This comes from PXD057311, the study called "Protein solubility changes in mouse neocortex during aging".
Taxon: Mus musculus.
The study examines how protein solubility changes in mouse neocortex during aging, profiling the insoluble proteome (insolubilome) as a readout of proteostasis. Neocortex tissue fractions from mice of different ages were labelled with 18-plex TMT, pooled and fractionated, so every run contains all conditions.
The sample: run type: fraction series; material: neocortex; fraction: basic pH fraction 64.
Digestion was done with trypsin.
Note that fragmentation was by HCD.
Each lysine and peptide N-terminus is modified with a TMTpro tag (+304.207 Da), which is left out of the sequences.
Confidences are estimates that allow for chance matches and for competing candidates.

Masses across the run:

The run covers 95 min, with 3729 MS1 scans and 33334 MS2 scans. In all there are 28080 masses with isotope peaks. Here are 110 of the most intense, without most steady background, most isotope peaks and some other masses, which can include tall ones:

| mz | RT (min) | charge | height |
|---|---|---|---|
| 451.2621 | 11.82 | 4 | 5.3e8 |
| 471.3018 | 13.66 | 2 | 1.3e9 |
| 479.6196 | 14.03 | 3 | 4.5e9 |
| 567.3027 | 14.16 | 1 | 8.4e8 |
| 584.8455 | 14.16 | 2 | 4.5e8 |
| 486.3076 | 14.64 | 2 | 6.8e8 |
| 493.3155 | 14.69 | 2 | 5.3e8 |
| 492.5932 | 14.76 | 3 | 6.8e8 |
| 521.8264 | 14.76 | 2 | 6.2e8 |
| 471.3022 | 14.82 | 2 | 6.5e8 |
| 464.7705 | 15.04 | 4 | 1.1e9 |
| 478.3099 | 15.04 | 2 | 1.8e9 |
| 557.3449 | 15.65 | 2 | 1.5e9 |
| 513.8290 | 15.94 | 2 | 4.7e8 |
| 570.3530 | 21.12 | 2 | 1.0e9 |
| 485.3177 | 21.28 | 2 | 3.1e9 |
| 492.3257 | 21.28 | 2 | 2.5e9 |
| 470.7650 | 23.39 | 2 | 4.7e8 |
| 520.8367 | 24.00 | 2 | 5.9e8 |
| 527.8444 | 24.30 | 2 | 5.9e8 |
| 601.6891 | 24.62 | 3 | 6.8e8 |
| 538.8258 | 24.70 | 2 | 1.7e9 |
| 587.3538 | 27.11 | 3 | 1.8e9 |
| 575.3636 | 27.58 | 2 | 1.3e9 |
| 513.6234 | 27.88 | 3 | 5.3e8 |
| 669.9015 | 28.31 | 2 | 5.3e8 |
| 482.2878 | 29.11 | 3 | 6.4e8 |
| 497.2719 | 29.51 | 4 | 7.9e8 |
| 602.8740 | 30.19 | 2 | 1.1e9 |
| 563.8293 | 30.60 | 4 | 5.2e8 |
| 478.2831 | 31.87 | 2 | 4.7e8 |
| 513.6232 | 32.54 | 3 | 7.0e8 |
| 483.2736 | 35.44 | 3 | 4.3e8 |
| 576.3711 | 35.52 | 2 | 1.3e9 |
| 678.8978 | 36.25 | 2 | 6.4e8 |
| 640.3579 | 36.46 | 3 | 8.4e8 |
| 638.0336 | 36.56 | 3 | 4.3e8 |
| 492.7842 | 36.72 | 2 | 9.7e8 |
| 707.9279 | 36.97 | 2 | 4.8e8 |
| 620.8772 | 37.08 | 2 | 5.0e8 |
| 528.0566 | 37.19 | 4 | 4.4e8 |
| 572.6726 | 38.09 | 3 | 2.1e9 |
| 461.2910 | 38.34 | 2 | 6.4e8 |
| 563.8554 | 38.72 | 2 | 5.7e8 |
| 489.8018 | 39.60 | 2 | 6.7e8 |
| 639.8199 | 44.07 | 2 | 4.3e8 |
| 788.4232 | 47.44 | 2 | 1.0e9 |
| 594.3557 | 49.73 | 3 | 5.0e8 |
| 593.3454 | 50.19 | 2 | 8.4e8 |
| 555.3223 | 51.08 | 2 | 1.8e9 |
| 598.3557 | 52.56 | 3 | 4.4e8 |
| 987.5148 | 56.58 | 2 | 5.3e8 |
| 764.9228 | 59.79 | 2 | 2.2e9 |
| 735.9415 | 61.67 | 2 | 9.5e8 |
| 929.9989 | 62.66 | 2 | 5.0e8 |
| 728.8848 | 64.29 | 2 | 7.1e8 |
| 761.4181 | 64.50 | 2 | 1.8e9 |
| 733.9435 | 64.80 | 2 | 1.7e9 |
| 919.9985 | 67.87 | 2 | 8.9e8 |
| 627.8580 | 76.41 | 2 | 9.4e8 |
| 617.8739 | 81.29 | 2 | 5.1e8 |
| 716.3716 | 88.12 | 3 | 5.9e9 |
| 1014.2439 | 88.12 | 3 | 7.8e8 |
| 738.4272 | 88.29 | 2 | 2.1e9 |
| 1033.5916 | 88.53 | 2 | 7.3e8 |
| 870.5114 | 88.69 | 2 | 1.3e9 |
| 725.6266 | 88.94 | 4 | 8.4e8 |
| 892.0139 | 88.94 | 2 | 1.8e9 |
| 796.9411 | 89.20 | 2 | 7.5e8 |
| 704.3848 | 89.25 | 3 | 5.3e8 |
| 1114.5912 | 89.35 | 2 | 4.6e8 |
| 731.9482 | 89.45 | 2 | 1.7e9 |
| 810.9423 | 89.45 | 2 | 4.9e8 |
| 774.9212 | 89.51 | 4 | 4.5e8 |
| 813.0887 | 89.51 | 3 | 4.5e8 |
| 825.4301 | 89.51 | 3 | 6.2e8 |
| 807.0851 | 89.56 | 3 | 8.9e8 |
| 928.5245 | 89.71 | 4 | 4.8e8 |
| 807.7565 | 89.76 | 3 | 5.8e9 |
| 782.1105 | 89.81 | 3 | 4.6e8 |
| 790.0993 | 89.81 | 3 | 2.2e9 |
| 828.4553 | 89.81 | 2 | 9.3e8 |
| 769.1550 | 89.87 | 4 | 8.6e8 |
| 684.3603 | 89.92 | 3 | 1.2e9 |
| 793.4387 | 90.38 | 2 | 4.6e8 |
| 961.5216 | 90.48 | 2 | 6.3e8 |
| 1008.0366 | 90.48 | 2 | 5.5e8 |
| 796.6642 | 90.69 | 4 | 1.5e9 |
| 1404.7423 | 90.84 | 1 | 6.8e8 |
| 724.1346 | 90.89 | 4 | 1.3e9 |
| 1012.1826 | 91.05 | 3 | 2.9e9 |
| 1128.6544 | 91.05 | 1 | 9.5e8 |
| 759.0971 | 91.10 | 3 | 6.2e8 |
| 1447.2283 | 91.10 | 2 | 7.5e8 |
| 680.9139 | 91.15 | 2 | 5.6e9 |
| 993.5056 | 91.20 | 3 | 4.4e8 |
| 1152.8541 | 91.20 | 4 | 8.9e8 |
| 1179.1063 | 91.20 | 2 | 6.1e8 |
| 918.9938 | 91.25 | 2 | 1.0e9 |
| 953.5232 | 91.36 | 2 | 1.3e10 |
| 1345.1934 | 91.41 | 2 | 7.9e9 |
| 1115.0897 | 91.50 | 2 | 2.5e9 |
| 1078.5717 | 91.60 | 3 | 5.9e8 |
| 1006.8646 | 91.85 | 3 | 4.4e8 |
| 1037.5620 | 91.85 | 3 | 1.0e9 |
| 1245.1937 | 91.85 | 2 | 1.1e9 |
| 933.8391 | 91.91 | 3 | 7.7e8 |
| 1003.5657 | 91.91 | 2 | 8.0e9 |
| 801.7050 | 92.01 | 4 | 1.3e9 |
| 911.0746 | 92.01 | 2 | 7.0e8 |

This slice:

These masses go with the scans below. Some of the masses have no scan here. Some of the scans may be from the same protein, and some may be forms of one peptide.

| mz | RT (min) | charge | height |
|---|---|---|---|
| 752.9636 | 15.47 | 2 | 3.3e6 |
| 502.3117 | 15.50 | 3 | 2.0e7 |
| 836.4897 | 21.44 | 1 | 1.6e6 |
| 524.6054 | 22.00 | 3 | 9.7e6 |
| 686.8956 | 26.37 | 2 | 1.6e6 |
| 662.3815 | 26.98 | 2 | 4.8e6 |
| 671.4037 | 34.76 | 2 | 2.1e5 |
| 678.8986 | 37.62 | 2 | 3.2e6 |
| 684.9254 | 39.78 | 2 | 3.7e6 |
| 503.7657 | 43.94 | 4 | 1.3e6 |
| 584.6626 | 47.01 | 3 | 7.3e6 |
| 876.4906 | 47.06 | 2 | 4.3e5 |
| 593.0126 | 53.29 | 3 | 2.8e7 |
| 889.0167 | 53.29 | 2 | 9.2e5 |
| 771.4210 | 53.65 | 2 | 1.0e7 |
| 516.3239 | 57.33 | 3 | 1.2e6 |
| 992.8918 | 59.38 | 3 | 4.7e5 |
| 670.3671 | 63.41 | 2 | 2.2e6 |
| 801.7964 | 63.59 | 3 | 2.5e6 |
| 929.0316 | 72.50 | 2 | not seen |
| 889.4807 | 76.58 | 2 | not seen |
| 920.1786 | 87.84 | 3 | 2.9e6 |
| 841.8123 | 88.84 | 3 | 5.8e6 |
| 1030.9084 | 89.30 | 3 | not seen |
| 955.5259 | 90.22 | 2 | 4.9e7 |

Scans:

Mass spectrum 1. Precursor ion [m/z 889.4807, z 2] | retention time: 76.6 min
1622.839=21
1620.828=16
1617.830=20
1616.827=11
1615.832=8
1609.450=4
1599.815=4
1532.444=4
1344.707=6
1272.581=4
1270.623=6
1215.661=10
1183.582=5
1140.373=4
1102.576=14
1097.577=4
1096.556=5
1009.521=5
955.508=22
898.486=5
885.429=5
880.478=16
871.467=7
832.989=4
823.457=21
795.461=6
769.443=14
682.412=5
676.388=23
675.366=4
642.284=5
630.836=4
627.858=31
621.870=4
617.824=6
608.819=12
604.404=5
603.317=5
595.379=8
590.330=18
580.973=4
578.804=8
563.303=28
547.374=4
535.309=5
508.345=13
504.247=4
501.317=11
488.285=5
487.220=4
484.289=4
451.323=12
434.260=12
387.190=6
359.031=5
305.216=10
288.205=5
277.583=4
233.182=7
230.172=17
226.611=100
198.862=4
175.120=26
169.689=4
Labelled peaks: y1 +K (451.32), y2 +G (508.35), y3 +S (595.38), y4 +S (682.41), y5 +S (769.44), y6 +E (898.49), y7 +G (955.51), y8 +F (1102.58), y9 +L (1215.66), y10 +E (1344.71), b1 +E (434.26), b2 +E (563.30), b3 +L (676.39), b4 +F (823.46), b5 +G (880.48), b6 +E (1009.52), b7 +S (1096.56), b8 +S (1183.58), b9 +S (1270.62), a2 (535.31), a4 (795.46), cleaved tag (305.22)
Proposed peptides:
- EELFGESSSGK (99%)
From: Syntaxin-binding protein 5 (Stxbp5, D3Z2Q2)

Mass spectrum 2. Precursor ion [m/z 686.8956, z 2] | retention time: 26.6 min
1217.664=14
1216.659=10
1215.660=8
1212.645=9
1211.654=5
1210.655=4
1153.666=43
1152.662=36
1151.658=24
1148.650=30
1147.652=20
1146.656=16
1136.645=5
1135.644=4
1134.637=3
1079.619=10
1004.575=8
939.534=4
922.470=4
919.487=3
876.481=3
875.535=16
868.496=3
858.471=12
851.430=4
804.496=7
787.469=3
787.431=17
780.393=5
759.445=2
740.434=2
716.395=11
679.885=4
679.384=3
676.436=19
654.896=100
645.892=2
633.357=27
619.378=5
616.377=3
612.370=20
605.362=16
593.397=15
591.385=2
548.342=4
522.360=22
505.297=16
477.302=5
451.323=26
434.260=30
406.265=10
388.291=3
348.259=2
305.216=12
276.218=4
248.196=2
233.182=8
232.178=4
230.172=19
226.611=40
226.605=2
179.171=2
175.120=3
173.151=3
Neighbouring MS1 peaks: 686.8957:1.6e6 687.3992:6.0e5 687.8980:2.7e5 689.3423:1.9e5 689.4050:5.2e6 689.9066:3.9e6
Labelled peaks: y1 +K (451.32), y2 +A (522.36), y3 +A (593.40), y4 +M(ox) (740.43), y5 +Q (868.50), y6 +A (939.53), b1 +E (434.26), b2 +A (505.30), b3 +Q (633.36), b4 +M(ox) (780.39), b5 +A (851.43), b6 +A (922.47), y4-CH4SO (676.44), y5-CH4SO (804.50), y6-CH4SO (875.54), b4-CH4SO (716.40), b5-CH4SO (787.43), b6-CH4SO (858.47), a1 (406.27), a2 (477.30), a3 (605.36), parent-CH4SO²⁺ (654.90), cleaved tag (305.22)
Proposed peptides:
- EAQM(ox)AAK (99%)
From: Stathmin (Stmn1, P54227)

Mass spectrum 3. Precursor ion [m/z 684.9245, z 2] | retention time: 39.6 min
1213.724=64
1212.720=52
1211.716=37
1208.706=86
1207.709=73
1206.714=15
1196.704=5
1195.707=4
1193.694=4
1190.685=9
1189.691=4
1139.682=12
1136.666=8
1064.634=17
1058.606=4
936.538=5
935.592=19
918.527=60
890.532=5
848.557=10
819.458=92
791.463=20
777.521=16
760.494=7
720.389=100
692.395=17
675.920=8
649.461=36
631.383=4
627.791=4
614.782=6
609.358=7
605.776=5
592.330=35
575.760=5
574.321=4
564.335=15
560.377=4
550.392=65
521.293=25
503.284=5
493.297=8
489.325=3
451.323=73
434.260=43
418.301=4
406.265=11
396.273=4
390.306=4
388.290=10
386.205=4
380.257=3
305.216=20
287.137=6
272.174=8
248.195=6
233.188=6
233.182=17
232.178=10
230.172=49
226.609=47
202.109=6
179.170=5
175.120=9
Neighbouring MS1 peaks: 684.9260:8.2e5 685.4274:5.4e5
Labelled peaks: y1 +K (451.32), y2 +V (550.39), y3 +V (649.46), y4 +Q (777.52), y5 +A (848.56), y6 +S (935.59), b1 +E (434.26), b2 +S (521.29), b3 +A (592.33), b4 +Q (720.39), b5 +V (819.46), b6 +V (918.53), y4-NH3 (760.49), b2-H2O (503.28), b3-H2O (574.32), a1 (406.27), a2 (493.30), a3 (564.34), a4 (692.40), a5 (791.46), a6 (890.53), parent-H2O²⁺ (675.92), int(SAQ) (287.14), int(SAQV) (386.21), cleaved tag (305.22)
Proposed peptides:
- ESAQVVK (99%)
From: Adenylate cyclase type 3 (Adcy3, Q8VHH7)

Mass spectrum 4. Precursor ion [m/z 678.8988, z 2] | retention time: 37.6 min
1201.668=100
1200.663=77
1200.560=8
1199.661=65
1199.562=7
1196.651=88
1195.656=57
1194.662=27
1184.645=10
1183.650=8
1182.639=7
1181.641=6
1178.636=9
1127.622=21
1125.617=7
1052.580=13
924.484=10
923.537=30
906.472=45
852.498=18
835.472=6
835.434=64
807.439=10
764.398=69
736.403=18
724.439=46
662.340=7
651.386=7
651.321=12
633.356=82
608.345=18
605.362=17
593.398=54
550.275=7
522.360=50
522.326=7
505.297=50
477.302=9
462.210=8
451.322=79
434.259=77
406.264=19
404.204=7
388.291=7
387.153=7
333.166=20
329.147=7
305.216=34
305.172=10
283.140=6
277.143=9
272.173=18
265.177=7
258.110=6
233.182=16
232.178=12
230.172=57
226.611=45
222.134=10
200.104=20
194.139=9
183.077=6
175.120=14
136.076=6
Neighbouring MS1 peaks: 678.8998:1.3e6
Relative to scan 2, the neutral mass is about 15.99 Da lighter. The peaks in common include that scan's b1, b2, b3, y1, y2 and y3. Moved by the same mass: scan 2's b4 to 764.40, b5 to 835.43, b6 to 906.47, y4 to 724.44, y5 to 852.50.
Labelled peaks: y1 +K (451.32), y2 +A (522.36), y3 +A (593.40), y4 +M (724.44), y5 +Q (852.50), y6 +A (923.54), b1 +E (434.26), b2 +A (505.30), b3 +Q (633.36), b4 +M (764.40), b5 +A (835.43), b6 +A (906.47), y5-NH3 (835.47), a1 (406.26), a2 (477.30), a3 (605.36), a4 (736.40), a5 (807.44), int(AQ) (200.10), cleaved tag (305.22)
Proposed peptides:
- EAQMAAK (99%)
From: Stathmin (Stmn1, P54227)

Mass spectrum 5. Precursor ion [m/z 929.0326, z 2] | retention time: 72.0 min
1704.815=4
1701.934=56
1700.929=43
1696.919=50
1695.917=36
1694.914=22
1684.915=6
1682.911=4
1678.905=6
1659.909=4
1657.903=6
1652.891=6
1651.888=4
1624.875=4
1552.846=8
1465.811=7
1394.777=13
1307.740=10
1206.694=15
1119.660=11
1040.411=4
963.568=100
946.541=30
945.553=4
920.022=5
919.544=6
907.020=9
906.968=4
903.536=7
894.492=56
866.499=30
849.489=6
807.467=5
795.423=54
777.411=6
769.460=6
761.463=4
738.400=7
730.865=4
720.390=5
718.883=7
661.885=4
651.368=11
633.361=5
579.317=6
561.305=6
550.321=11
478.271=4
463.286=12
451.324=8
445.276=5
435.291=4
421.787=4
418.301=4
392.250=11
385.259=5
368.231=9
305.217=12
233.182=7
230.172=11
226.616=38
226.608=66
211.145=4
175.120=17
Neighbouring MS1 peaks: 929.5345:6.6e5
Labelled peaks: y1 +R (175.12), y3 +PL (385.26), y7 (769.46), y9 +PP (963.57), y11 +GV (1119.66), y12 +S (1206.69), y13 +T (1307.74), y14 +S (1394.78), y15 +A (1465.81), b1 +S (392.25), b2 +A (463.29), b3 +S (550.32), b4 +T (651.37), b5 +S (738.40), b6 +G (795.42), b7 +V (894.49), y3-NH3 (368.23), y8-NH3 (849.49), y9-H2O (945.55), y9-NH3 (946.54), b2-H2O (445.28), b4-H2O (633.36), b5-H2O (720.39), b6-H2O (777.41), a2 (435.29), a7 (866.50), parent-H2O²⁺ (920.02), int(PL) (211.15), int(PPPSV) (478.27), int(PPPSVT) (579.32), cleaved tag (305.22)
Proposed peptides:
- SASTSGVPPPSVTPLR (99%)
From: Neuronal tyrosine-phosphorylated phosphoinositide-3-kinase adapter 2 (Nyap2, Q8BM65)

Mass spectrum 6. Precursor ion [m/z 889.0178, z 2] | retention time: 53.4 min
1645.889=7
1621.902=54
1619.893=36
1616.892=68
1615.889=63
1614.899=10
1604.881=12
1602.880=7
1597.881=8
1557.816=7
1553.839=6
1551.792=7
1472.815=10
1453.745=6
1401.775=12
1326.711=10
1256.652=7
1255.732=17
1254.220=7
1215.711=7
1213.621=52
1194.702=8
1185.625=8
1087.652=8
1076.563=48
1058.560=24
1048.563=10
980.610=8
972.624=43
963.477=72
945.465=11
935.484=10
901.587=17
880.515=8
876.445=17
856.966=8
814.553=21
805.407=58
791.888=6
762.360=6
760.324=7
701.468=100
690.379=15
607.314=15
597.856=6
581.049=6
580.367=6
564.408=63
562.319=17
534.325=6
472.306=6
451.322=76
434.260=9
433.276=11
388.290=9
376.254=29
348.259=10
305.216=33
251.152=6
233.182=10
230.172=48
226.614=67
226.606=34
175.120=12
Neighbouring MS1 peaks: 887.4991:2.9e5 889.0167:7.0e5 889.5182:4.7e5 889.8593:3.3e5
Labelled peaks: y1 +K (451.32), y2 +L (564.41), y3 +H (701.47), y4 +I (814.55), y5 +S (901.59), y6 +A (972.62), y7 +D (1087.65), y8 +Q (1215.71), y10 +GE (1401.78), b1 +A (376.25), b2 +G (433.28), b3 +E (562.32), b4 +Q (690.38), b5 +D (805.41), b6 +A (876.45), b7 +S (963.48), b8 +I (1076.56), b9 +H (1213.62), b9²⁺ (607.31), b10 +L (1326.71), b7-H2O (945.47), b8-H2O (1058.56), a1 (348.26), a3 (534.33), a7 (935.48), a8 (1048.56), a9 (1185.63), int(IH) (251.15), cleaved tag (305.22)
Proposed peptides:
- AGEQDASIHLK (99%)
From: Neural cell adhesion molecule 1 (Ncam1, P13595)

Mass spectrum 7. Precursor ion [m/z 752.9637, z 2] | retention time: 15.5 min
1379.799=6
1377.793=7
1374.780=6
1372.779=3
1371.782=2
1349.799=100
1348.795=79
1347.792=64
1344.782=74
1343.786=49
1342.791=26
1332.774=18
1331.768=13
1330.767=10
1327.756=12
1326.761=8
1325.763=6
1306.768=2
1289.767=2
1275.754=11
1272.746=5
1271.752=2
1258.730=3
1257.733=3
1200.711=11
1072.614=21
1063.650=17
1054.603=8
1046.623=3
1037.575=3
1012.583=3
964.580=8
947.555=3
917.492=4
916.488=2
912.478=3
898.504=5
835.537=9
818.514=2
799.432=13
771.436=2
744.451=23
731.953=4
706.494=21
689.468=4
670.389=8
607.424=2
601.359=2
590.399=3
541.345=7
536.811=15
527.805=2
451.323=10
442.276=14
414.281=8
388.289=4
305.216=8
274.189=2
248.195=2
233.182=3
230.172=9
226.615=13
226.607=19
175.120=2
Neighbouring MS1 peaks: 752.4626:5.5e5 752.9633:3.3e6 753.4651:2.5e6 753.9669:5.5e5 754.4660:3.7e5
Labelled peaks: y1 +K (451.32), y2 +R (607.42), y3 +V (706.49), y4 +E (835.54), y5 +E (964.58), y6 +V (1063.65), b1 +H (442.28), b2 +V (541.35), b3 +E (670.39), b4 +E (799.43), b5 +V (898.50), b6 +R (1054.60), b6²⁺ (527.81), y2-NH3 (590.40), y3-NH3 (689.47), y4-NH3 (818.51), y5-NH3 (947.56), y6-NH3 (1046.62), b6-NH3 (1037.58), a1 (414.28), a4 (771.44), parent-NH3²⁺ (744.45), cleaved tag (305.22)
Proposed peptides:
- HVEEVRK (99%)
From: Stathmin (Stmn1, P54227)

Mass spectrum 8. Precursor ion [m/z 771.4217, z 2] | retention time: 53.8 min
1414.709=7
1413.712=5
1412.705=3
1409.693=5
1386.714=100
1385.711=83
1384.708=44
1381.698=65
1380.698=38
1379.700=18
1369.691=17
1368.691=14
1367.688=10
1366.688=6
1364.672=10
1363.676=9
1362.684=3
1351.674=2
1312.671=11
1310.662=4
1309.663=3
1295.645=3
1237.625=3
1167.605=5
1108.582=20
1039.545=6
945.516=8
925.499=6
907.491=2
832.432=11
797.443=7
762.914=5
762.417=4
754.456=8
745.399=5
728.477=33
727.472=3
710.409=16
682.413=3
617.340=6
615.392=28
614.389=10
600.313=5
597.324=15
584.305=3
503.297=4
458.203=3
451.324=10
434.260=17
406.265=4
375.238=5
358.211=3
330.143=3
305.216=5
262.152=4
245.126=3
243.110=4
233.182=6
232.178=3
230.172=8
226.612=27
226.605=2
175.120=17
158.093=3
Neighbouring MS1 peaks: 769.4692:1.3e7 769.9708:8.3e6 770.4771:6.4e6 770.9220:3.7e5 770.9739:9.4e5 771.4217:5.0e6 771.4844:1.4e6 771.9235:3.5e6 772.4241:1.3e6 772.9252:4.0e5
Labelled peaks: y1 +R (175.12), y2 +S (262.15), y3 +L (375.24), y4 +Q (503.30), y5 +N (617.34), y6 +Q (745.40), y7 +S (832.43), y8 +L (945.52), y9 +Y (1108.58), b1 +E (434.26), b2 +Y (597.32), b3 +L (710.41), b4 +S (797.44), b5 +Q (925.50), b6 +N (1039.55), b7 +Q (1167.61), y1-NH3 (158.09), y2-NH3 (245.13), y3-NH3 (358.21), y5-NH3 (600.31), b5-H2O (907.49), a1 (406.27), a3 (682.41), parent-H2O²⁺ (762.42), parent-NH3²⁺ (762.91), int(SQN) (330.14), int(SQNQ) (458.20), cleaved tag (305.22)
Proposed peptides:
- EYLSQNQLSR (99%)
From: Ribosomal protein S6 kinase alpha-2 (Rps6ka2, Q9WUT3)

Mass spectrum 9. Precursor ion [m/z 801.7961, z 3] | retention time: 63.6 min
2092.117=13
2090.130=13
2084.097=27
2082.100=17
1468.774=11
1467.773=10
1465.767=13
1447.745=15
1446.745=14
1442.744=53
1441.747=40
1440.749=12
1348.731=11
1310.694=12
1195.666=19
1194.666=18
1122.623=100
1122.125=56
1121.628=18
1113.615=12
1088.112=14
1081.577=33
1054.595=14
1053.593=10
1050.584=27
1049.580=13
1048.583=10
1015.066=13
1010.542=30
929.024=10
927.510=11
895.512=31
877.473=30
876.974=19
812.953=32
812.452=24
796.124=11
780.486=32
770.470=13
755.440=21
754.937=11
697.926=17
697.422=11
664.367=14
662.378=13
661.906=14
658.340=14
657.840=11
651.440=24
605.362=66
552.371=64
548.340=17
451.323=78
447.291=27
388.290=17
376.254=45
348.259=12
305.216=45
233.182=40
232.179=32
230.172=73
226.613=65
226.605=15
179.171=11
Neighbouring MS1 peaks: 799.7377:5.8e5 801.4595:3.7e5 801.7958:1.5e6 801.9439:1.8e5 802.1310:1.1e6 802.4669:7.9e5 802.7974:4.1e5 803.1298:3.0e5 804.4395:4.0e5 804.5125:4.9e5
Labelled peaks: y1 +K (451.32), y2 +T (552.37), y3 +V (651.44), y4 +E (780.49), y5 +D (895.51), y6 +D (1010.54), y7 +A (1081.58), y8 +I (1194.67), b1 +A (376.25), b2 +A (447.29), b3 +T (548.34), b4 +N (662.38), b6²⁺ +KD (605.36), b7²⁺ +I (661.91), b8²⁺ +A (697.42), b9²⁺ +D (754.94), b10²⁺ +D (812.45), b11²⁺ +E (876.97), a1 (348.26), parent-NH3³⁺ (796.12), cleaved tag (305.22), b8²⁺ isotope (697.93), b9²⁺ isotope (755.44), b10²⁺ isotope (812.95), b11²⁺ isotope (877.47), y8 isotope (1195.67)
Proposed peptides:
- AATNKDIADDEVTK (99%)
From: Nesprin-1 (Syne1, Q6ZWR6)

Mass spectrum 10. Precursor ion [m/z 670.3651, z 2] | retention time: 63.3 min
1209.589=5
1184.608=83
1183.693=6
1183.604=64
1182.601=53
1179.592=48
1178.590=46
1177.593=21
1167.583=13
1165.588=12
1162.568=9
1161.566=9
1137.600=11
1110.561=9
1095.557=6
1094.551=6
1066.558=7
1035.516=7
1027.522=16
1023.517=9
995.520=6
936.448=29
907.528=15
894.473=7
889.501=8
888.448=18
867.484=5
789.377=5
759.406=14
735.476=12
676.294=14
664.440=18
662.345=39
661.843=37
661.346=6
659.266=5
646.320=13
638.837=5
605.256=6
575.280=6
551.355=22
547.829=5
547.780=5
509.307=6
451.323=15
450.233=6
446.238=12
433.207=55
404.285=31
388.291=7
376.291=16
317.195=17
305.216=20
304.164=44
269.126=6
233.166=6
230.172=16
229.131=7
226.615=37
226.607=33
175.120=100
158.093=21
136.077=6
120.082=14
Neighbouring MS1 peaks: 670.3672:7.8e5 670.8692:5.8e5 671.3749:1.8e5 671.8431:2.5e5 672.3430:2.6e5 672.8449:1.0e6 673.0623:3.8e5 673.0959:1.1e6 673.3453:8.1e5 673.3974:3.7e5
Labelled peaks: y1 +R (175.12), y2 +E (304.16), y3 +E (433.21), y5 +GD (605.26), y6 +A (676.29), y7 +I (789.38), y8 +F (936.45), b1 +V (404.29), b2 +F (551.36), b3 +I (664.44), b4 +A (735.48), b6 +GD (907.53), y1-NH3 (158.09), y6-NH3 (659.27), a1 (376.29), Imm-F (120.08), cleaved tag (305.22)
Proposed peptides:
- VFIAGDEER (99%)
From: Inactive tyrosine-protein kinase 7 (Ptk7, Q8BKG3)

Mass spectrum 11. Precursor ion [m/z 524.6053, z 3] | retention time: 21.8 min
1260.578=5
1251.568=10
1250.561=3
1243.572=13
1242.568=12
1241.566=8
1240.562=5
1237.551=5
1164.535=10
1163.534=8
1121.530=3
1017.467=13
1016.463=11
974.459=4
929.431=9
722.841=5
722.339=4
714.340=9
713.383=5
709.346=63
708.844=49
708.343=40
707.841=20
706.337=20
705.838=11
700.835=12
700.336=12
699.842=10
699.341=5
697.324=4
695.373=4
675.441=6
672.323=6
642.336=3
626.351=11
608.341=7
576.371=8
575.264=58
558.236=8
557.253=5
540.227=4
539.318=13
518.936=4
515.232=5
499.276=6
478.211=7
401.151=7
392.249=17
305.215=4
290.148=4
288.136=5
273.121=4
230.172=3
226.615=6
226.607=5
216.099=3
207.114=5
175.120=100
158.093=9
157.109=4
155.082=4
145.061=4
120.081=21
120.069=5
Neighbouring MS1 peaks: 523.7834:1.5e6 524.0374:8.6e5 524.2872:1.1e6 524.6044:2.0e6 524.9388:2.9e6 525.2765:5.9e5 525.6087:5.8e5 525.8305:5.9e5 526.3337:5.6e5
Labelled peaks: y1 +R (175.12), y2 +D (290.15), y4 +GM (478.21), y5 +P (575.26), y5²⁺ (288.14), b1 +S (392.25), b2 +F (539.32), b3 +S (626.35), b4 +S (713.38), b6²⁺ +QR (499.28), y1-H2O (157.11), y1-NH3 (158.09), y2-NH3 (273.12), y5-H2O (557.25), y5-NH3 (558.24), y6-NH3 (714.34), y8-NH3 (929.43), y9-NH3 (1016.46), y10-NH3 (1163.53), b3-H2O (608.34), b4-H2O (695.37), int(PG) (155.08), int(SQ) (216.10), int(PGMD) (401.15), Imm-F (120.08), cleaved tag (305.22), y9-NH3 isotope (1017.47), y10-NH3 isotope (1164.54)
Proposed peptides:
- SFSSQRPGMDR (99%)
From: Protein PRRC2A (Prrc2a, Q7TSC1)

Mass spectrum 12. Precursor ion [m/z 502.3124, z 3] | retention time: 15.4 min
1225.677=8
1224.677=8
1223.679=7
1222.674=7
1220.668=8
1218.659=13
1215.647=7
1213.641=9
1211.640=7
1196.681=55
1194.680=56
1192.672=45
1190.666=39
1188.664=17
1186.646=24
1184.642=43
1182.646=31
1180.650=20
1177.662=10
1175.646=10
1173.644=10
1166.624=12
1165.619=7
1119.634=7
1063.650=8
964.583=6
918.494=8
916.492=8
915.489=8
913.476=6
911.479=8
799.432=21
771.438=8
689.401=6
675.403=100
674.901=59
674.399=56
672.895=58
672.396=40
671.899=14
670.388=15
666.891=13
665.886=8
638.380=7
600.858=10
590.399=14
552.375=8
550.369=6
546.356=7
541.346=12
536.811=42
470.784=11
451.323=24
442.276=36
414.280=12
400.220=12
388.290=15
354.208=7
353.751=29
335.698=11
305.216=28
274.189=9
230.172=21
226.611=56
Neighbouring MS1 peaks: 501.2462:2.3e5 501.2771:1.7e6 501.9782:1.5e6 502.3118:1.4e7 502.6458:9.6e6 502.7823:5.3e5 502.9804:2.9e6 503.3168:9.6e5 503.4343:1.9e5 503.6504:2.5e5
Same neutral mass as scan 7, at another charge and at about the same time. Shared peaks include that scan's b1, b2, b3, b4, y1, y5 and y6.
Labelled peaks: y1 +K (451.32), y3²⁺ +VR (353.75), y5 +EE (964.58), y6 +V (1063.65), b1 +H (442.28), b2 +V (541.35), b3 +E (670.39), b3²⁺ (335.70), b4 +E (799.43), b4²⁺ (400.22), y2-NH3 (590.40), a1 (414.28), a4 (771.44), cleaved tag (305.22)
Proposed peptides:
- HVEEVRK (98%)
From: Stathmin (Stmn1, P54227)

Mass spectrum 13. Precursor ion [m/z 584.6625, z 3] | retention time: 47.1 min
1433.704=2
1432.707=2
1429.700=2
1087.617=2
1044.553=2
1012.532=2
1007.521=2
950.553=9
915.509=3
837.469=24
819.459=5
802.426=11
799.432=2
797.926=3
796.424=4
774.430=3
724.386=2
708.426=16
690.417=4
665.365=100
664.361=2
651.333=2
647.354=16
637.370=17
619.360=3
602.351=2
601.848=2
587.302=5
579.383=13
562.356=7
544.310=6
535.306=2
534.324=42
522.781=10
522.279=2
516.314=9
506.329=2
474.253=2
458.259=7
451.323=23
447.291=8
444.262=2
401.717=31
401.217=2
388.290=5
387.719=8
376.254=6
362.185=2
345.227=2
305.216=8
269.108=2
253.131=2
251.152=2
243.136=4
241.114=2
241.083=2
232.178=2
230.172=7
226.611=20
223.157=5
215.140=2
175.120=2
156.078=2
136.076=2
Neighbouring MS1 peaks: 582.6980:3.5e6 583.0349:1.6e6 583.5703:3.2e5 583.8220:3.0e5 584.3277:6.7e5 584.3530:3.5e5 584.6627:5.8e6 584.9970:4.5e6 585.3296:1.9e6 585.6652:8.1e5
Labelled peaks: y1 +K (451.32), y2 +Q (579.38), y3 +E (708.43), y4 +E (837.47), y5 +L (950.55), y6 +H (1087.62), y6²⁺ (544.31), b1 +A (376.25), b2 +A (447.29), b3 +S (534.32), b4 +M (665.37), b5 +H (802.43), b5²⁺ (401.72), b6 +L (915.51), b6²⁺ (458.26), b7 +E (1044.55), b7²⁺ (522.78), b8²⁺ +E (587.30), b9²⁺ +Q (651.33), y2-NH3 (562.36), y3-H2O (690.42), y4-H2O (819.46), y6-H2O²⁺ (535.31), b3-H2O (516.31), b4-H2O (647.35), a3 (506.33), a4 (637.37), a5 (774.43), int(LE-CO) (215.14), int(HL-CO) (223.16), int(MH-CO) (241.11), int(LE) (243.14), int(HL) (251.15), int(MH) (269.11), cleaved tag (305.22)
Proposed peptides:
- AASMHLEEQK (99%)
From: Nesprin-1 (Syne1, Q6ZWR6)

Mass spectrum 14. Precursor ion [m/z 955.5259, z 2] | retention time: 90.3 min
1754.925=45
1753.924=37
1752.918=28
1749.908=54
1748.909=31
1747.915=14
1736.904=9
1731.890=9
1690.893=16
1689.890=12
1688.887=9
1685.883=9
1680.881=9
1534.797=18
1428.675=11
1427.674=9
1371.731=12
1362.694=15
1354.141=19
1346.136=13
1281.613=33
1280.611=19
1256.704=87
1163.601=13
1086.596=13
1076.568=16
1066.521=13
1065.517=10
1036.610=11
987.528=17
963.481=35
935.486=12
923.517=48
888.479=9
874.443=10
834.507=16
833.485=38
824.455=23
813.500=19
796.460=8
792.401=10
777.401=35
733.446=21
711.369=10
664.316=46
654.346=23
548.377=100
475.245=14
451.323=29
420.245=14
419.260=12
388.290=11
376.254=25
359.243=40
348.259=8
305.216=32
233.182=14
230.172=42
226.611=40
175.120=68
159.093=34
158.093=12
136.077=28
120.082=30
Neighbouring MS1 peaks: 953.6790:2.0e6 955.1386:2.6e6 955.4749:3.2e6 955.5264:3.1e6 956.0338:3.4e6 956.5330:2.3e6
Labelled peaks: y1 +R (175.12), y3 +IA (359.24), y8 (874.44), y9 +I (987.53), y10 +V (1086.60), y12 +GL (1256.70), y13 +D (1371.73), y14 +Y (1534.80), b1 +A (376.25), b3 +YD (654.35), b4 +G (711.37), b5 +L (824.46), b6 +V (923.52), b7 +I (1036.61), y1-NH3 (158.09), a1 (348.26), a5 (796.46), Imm-Y (136.08), cleaved tag (305.22)
Proposed peptides:
- AYDGLVIQNASDIAR (99%)
From: Neuronal tyrosine-phosphorylated phosphoinositide-3-kinase adapter 2 (Nyap2, Q8BM65)

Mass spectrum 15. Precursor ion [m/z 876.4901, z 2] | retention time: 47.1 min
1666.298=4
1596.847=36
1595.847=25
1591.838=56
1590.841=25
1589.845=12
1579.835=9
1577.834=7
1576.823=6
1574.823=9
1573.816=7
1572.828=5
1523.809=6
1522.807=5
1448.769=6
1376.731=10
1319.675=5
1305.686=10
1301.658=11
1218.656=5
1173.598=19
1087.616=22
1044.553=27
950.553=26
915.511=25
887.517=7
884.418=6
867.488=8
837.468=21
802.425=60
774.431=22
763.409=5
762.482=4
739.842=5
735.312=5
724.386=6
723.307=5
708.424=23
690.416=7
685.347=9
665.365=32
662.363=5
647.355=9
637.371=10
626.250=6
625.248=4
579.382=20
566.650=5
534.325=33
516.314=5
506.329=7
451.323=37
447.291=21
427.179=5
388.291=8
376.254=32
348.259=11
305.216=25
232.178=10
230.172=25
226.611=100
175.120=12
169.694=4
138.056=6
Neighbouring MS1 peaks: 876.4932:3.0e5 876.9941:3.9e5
The same neutral mass as scan 13, in a different charge state and at about the same time. Shared peaks include that scan's b6, b7, y1, y2, y3, y4, y5 and y6.
Labelled peaks: y1 +K (451.32), y2 +Q (579.38), y3 +E (708.42), y4 +E (837.47), y5 +L (950.55), y6 +H (1087.62), y7 +M (1218.66), y8 +S (1305.69), y9 +A (1376.73), b1 +A (376.25), b2 +A (447.29), b3 +S (534.33), b4 +M (665.37), b5 +H (802.43), b6 +L (915.51), b7 +E (1044.55), b8 +E (1173.60), b9 +Q (1301.66), y3-H2O (690.42), b3-H2O (516.31), b4-H2O (647.36), a1 (348.26), a3 (506.33), a4 (637.37), a5 (774.43), a6 (887.52), parent-H2O²⁺ (867.49), int(ASMH) (427.18), cleaved tag (305.22)
Proposed peptides:
- AASMHLEEQK (99%)
From: Nesprin-1 (Syne1, Q6ZWR6)

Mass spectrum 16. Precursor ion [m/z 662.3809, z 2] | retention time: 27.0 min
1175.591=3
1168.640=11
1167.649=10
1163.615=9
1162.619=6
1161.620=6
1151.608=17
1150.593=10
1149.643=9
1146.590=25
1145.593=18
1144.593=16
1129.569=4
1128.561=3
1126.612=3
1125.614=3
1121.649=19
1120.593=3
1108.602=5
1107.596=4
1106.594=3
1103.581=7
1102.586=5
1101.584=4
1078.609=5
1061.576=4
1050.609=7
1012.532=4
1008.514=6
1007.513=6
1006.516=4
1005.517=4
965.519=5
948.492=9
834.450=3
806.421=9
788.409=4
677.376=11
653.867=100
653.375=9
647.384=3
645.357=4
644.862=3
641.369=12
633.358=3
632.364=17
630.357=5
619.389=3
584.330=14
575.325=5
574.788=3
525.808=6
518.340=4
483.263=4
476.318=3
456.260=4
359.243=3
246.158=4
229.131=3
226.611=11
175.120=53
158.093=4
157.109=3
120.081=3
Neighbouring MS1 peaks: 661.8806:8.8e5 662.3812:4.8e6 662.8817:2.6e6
Labelled peaks: y1 +R (175.12), y2 +A (246.16), y3 +L (359.24), y6 +FGN (677.38), y7 +E (806.42), b2 +GR (518.34), b3 +E (647.38), b6 +FGN (965.52), b6²⁺ (483.26), b7 +L (1078.61), b8 +A (1149.64), b8²⁺ (575.33), y1-H2O (157.11), y1-NH3 (158.09), y2-NH3 (229.13), y4-NH3 (456.26), y7-H2O (788.41), b3-NH3 (630.36), b5-NH3 (834.45), b6-NH3 (948.49), b7-NH3 (1061.58), a3 (619.39), a7 (1050.61), a8 (1121.65), parent-H2O²⁺ (653.38), parent-NH3²⁺ (653.87), Imm-F (120.08)
Proposed peptides:
- GREFGNLAR (99%)
From: Cytochrome b-c1 complex subunit 8 (Uqcrq, Q9CQ69)

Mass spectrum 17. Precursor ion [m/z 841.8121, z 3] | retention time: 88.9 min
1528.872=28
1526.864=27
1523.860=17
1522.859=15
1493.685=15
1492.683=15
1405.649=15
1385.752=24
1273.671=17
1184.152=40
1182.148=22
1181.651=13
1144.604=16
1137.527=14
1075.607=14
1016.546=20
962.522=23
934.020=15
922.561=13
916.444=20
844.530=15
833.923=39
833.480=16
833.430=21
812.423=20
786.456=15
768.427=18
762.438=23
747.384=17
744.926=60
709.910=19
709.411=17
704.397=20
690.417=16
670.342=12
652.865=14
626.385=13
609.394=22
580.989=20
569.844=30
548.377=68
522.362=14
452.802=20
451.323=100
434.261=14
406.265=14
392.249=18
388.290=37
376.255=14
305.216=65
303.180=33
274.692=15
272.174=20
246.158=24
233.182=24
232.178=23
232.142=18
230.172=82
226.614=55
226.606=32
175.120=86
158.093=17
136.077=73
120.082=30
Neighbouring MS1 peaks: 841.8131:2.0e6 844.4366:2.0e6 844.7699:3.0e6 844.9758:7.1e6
Labelled peaks: y1 +R (175.12), y2 +Q (303.18), y6 (786.46), y8 +TE (1016.55), y9 +Q (1144.60), y11 +IQ (1385.75), b5²⁺ (569.84), b6²⁺ +I (626.39), b7²⁺ +Q (690.42), y1-NH3 (158.09), cleaved tag (305.22)
Proposed peptides:
- NTAKDIQQTEQLIEQR (90%)
From: Nesprin-1 (Syne1, Q6ZWR6)

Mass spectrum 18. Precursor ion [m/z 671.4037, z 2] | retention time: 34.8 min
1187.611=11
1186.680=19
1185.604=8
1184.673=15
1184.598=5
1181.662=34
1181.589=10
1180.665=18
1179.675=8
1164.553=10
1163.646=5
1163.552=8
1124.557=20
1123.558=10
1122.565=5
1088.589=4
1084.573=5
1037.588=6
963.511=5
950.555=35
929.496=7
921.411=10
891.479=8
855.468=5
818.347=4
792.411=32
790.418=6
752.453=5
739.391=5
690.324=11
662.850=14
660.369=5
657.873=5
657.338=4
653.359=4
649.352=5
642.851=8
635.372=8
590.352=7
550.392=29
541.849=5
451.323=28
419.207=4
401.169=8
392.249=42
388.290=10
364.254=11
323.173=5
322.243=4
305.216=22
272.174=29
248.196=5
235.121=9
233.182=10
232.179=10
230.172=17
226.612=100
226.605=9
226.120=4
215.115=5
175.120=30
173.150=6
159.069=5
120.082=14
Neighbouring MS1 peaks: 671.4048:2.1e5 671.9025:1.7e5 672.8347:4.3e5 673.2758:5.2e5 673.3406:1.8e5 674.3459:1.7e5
Labelled peaks: y1 +K (451.32), y2 +V (550.39), y4 +SD (752.45), y6 +PT (950.56), b1 +S (392.25), b3 +PT (590.35), b5 +SD (792.41), b6 +V (891.48), a1 (364.25), int(PTSD) (401.17), cleaved tag (305.22)
Proposed peptides:
- SPTSDVK (45%)
- something unlisted (55%)
From: Syntaxin-binding protein 5 (Stxbp5, D3Z2Q2), if the peptide is right

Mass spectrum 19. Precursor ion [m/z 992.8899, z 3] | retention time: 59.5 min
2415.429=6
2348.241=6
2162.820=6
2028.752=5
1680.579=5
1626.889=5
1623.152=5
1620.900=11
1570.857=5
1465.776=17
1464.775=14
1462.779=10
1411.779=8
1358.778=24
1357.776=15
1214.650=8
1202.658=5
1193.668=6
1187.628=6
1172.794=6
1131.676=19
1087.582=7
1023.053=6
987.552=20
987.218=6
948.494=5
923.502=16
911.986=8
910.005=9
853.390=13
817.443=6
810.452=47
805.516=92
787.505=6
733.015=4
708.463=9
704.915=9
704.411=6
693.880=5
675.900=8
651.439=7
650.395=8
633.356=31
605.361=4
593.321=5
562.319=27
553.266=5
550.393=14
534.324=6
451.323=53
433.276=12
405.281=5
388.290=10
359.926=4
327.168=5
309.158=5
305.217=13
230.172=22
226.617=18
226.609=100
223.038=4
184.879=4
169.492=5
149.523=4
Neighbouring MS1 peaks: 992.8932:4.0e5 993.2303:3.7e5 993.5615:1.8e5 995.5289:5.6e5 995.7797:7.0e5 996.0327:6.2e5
Labelled peaks: y1 +K (451.32), y2 +V (550.39), y3 +T (651.44), y4 +G (708.46), y5 +P (805.52), y8 +PTQ (1131.68), y10 +PE (1357.78), y13 +GPD (1626.89), b1 +Q (433.28), b2 +E (562.32), b3 +A (633.36), b5 +PS (817.44), b7²⁺ +TK (675.90), b8²⁺ +G (704.41), b10²⁺ +PD (810.45), b12²⁺ +PE (923.50), y5-H2O (787.51), a1 (405.28), a2 (534.32), a3 (605.36), parent-NH3³⁺ (987.22), int(PTQ-H2O) (309.16), int(PTQ) (327.17), int(PEPTQ) (553.27), cleaved tag (305.22), b8²⁺ isotope (704.92), parent-NH3³⁺ isotope (987.55)
Proposed peptides:
- QEAPSTKGPDPEPTQPGTVK (99%)
From: Neural cell adhesion molecule 1 (Ncam1, P13595)

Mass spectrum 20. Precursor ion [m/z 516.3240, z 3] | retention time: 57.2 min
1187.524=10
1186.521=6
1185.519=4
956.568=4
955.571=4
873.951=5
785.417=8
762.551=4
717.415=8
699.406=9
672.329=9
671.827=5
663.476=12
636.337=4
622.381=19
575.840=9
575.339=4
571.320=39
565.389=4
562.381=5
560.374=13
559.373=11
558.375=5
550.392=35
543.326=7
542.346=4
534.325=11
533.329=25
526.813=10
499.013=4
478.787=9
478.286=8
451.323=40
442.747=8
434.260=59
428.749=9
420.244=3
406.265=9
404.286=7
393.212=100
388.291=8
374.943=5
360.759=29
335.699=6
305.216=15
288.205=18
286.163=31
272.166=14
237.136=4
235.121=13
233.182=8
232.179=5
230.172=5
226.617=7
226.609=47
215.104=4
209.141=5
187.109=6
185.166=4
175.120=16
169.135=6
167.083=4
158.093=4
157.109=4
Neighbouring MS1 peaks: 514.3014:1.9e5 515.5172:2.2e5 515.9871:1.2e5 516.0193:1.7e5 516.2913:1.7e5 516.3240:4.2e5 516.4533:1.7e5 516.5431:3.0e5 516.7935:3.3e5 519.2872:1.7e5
Labelled peaks: y1 +K (451.32), y2 +V (550.39), y3 +I (663.48), y4 +V (762.55), b1 +E (434.26), b2 +H (571.32), b2²⁺ (286.16), b3²⁺ +V (335.70), b4 +D (785.42), b4²⁺ (393.21), b5²⁺ +V (442.75), a1 (406.27), a2 (543.33), int(VD-CO) (187.11), int(HV-CO) (209.14), int(VD) (215.10), int(HV) (237.14), cleaved tag (305.22)
Proposed peptides:
- EHVDVIVK (99%)
From: Protein RRP5 homolog (Pdcd11, Q6NS46)

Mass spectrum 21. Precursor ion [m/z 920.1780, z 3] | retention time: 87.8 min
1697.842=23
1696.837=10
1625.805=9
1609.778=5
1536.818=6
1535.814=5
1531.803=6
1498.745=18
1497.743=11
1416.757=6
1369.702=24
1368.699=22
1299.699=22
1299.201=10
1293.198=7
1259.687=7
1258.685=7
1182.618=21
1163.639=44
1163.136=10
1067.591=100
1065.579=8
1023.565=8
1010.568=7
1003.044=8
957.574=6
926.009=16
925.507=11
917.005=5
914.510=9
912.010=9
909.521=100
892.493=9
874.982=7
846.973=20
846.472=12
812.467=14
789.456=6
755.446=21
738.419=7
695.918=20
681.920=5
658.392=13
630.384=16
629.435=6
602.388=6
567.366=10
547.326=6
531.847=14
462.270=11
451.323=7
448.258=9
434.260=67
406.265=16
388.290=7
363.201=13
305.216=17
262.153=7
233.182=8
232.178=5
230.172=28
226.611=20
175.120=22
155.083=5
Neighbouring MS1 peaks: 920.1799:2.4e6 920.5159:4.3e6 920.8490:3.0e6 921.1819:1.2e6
Labelled peaks: y1 +R (175.12), y2 +S (262.15), y3 +T (363.20), y4 +V (462.27), y6 +PV (658.39), y7 +P (755.45), y8 +G (812.47), y9 +P (909.52), y10 +T (1010.57), y11 +G (1067.59), y12 +D (1182.62), y13 +W (1368.70), y14 +E (1497.74), y15 +Q (1625.81), y16 +A (1696.84), y19²⁺ +PVK (1163.14), b1 +E (434.26), b3 +PV (630.38), b4²⁺ +K (531.85), b5²⁺ +A (567.37), b7²⁺ +QE (695.92), b9²⁺ +WD (846.47), b10²⁺ +G (874.98), b11²⁺ +T (925.51), y7-NH3 (738.42), y9-NH3 (892.49), a1 (406.27), a3 (602.39), parent-NH3³⁺ (914.51), int(PG) (155.08), int(PGPPV) (448.26), int(PGPPVV) (547.33), int(PVK) (629.44), int(PVKAQE) (957.57), cleaved tag (305.22), b9²⁺ isotope (846.97), b11²⁺ isotope (926.01), y13 isotope (1369.70), y14 isotope (1498.75)
Proposed peptides:
- EPVKAQEWDGTPGPPVVTSR (99%)
From: Neuronal tyrosine-phosphorylated phosphoinositide-3-kinase adapter 2 (Nyap2, Q8BM65)

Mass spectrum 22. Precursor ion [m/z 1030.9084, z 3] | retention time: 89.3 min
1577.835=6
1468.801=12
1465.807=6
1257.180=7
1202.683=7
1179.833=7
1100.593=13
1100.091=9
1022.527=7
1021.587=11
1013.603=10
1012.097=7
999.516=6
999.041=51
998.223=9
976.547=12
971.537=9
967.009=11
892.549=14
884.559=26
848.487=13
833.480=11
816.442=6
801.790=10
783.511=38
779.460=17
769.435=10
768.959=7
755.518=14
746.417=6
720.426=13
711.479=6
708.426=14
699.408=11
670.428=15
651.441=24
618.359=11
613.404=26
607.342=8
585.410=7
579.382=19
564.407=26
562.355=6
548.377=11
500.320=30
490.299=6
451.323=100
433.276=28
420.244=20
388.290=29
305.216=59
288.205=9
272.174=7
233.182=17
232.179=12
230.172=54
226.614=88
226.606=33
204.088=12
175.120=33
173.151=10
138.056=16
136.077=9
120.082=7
Labelled peaks: y1 +K (451.32), y2 +Q (579.38), y3 +E (708.43), y4 +A (779.46), y5 +L (892.55), y6 +E (1021.59), b1 +Q (433.28), b3 +SS (607.34), b4 +L (720.43), b5 +Q (848.49), b6 +Q (976.55), b8²⁺ +QK (768.96), b9²⁺ +E (833.48), b11²⁺ +FE (971.54), b13²⁺ +QE (1100.09), y2-NH3 (562.36), Imm-F (120.08), cleaved tag (305.22), b13²⁺ isotope (1100.59)
Proposed peptides:
- QSSLQQQKEFEQELAEQK (99%)
From: Nesprin-1 (Syne1, Q6ZWR6)

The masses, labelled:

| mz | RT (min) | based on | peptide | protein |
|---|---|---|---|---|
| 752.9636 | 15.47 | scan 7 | HVEEVRK | Stmn1 |
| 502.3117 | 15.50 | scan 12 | HVEEVRK | Stmn1 |
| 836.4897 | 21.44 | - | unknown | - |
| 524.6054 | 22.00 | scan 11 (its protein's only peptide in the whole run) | SFSSQRPGMDR | Prrc2a (rests on one peptide) |
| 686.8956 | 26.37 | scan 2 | EAQM(ox)AAK | Stmn1 |
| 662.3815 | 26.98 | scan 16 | GREFGNLAR | Uqcrq |
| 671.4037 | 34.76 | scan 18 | SPTSDVK (only a guess) | Stxbp5, if the peptide is right |
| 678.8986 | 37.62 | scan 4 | EAQMAAK | Stmn1 |
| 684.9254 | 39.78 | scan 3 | ESAQVVK | Adcy3 |
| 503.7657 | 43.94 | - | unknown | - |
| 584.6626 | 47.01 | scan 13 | AASMHLEEQK | Syne1 |
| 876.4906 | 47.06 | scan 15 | AASMHLEEQK | Syne1 |
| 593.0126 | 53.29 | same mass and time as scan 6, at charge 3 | AGEQDASIHLK | Ncam1 |
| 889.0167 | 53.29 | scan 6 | AGEQDASIHLK | Ncam1 |
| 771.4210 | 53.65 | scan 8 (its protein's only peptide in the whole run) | EYLSQNQLSR | Rps6ka2 (rests on one peptide) |
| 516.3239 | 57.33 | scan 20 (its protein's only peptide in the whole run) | EHVDVIVK | Pdcd11 (rests on one peptide) |
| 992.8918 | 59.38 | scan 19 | QEAPSTKGPDPEPTQPGTVK | Ncam1 |
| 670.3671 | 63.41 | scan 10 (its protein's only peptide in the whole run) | VFIAGDEER | Ptk7 (rests on one peptide) |
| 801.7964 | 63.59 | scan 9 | AATNKDIADDEVTK | Syne1 |
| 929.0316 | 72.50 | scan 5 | SASTSGVPPPSVTPLR | Nyap2 |
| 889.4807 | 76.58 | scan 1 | EELFGESSSGK | Stxbp5 |
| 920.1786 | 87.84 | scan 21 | EPVKAQEWDGTPGPPVVTSR | Nyap2 |
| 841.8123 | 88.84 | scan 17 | NTAKDIQQTEQLIEQR | Syne1 |
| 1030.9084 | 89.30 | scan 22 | QSSLQQQKEFEQELAEQK | Syne1 |
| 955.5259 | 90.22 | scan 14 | AYDGLVIQNASDIAR | Nyap2 |

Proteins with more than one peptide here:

- Scans 2, 4, 7 and 12: 2 peptides of Stathmin (Stmn1, P54227). These scans cover residues 113-119 and 129-135 of its 149 residues.
- Scans 5, 14 and 21: 3 peptides of Neuronal tyrosine-phosphorylated phosphoinositide-3-kinase adapter 2 (Nyap2, Q8BM65). These scans cover residues 30-44, 602-621 and 649-664 of its 682 residues.
- Scans 6 and 19: 2 peptides of Neural cell adhesion molecule 1 (Ncam1, P13595). These scans cover residues 294-304 and 975-994 of its 1115 residues.
- Scans 9, 13, 15, 17 and 22: 4 peptides of Nesprin-1 (Syne1, Q6ZWR6). These scans cover residues 4104-4119, 6237-6254, 7271-7284 and 7659-7668 of its 8799 residues.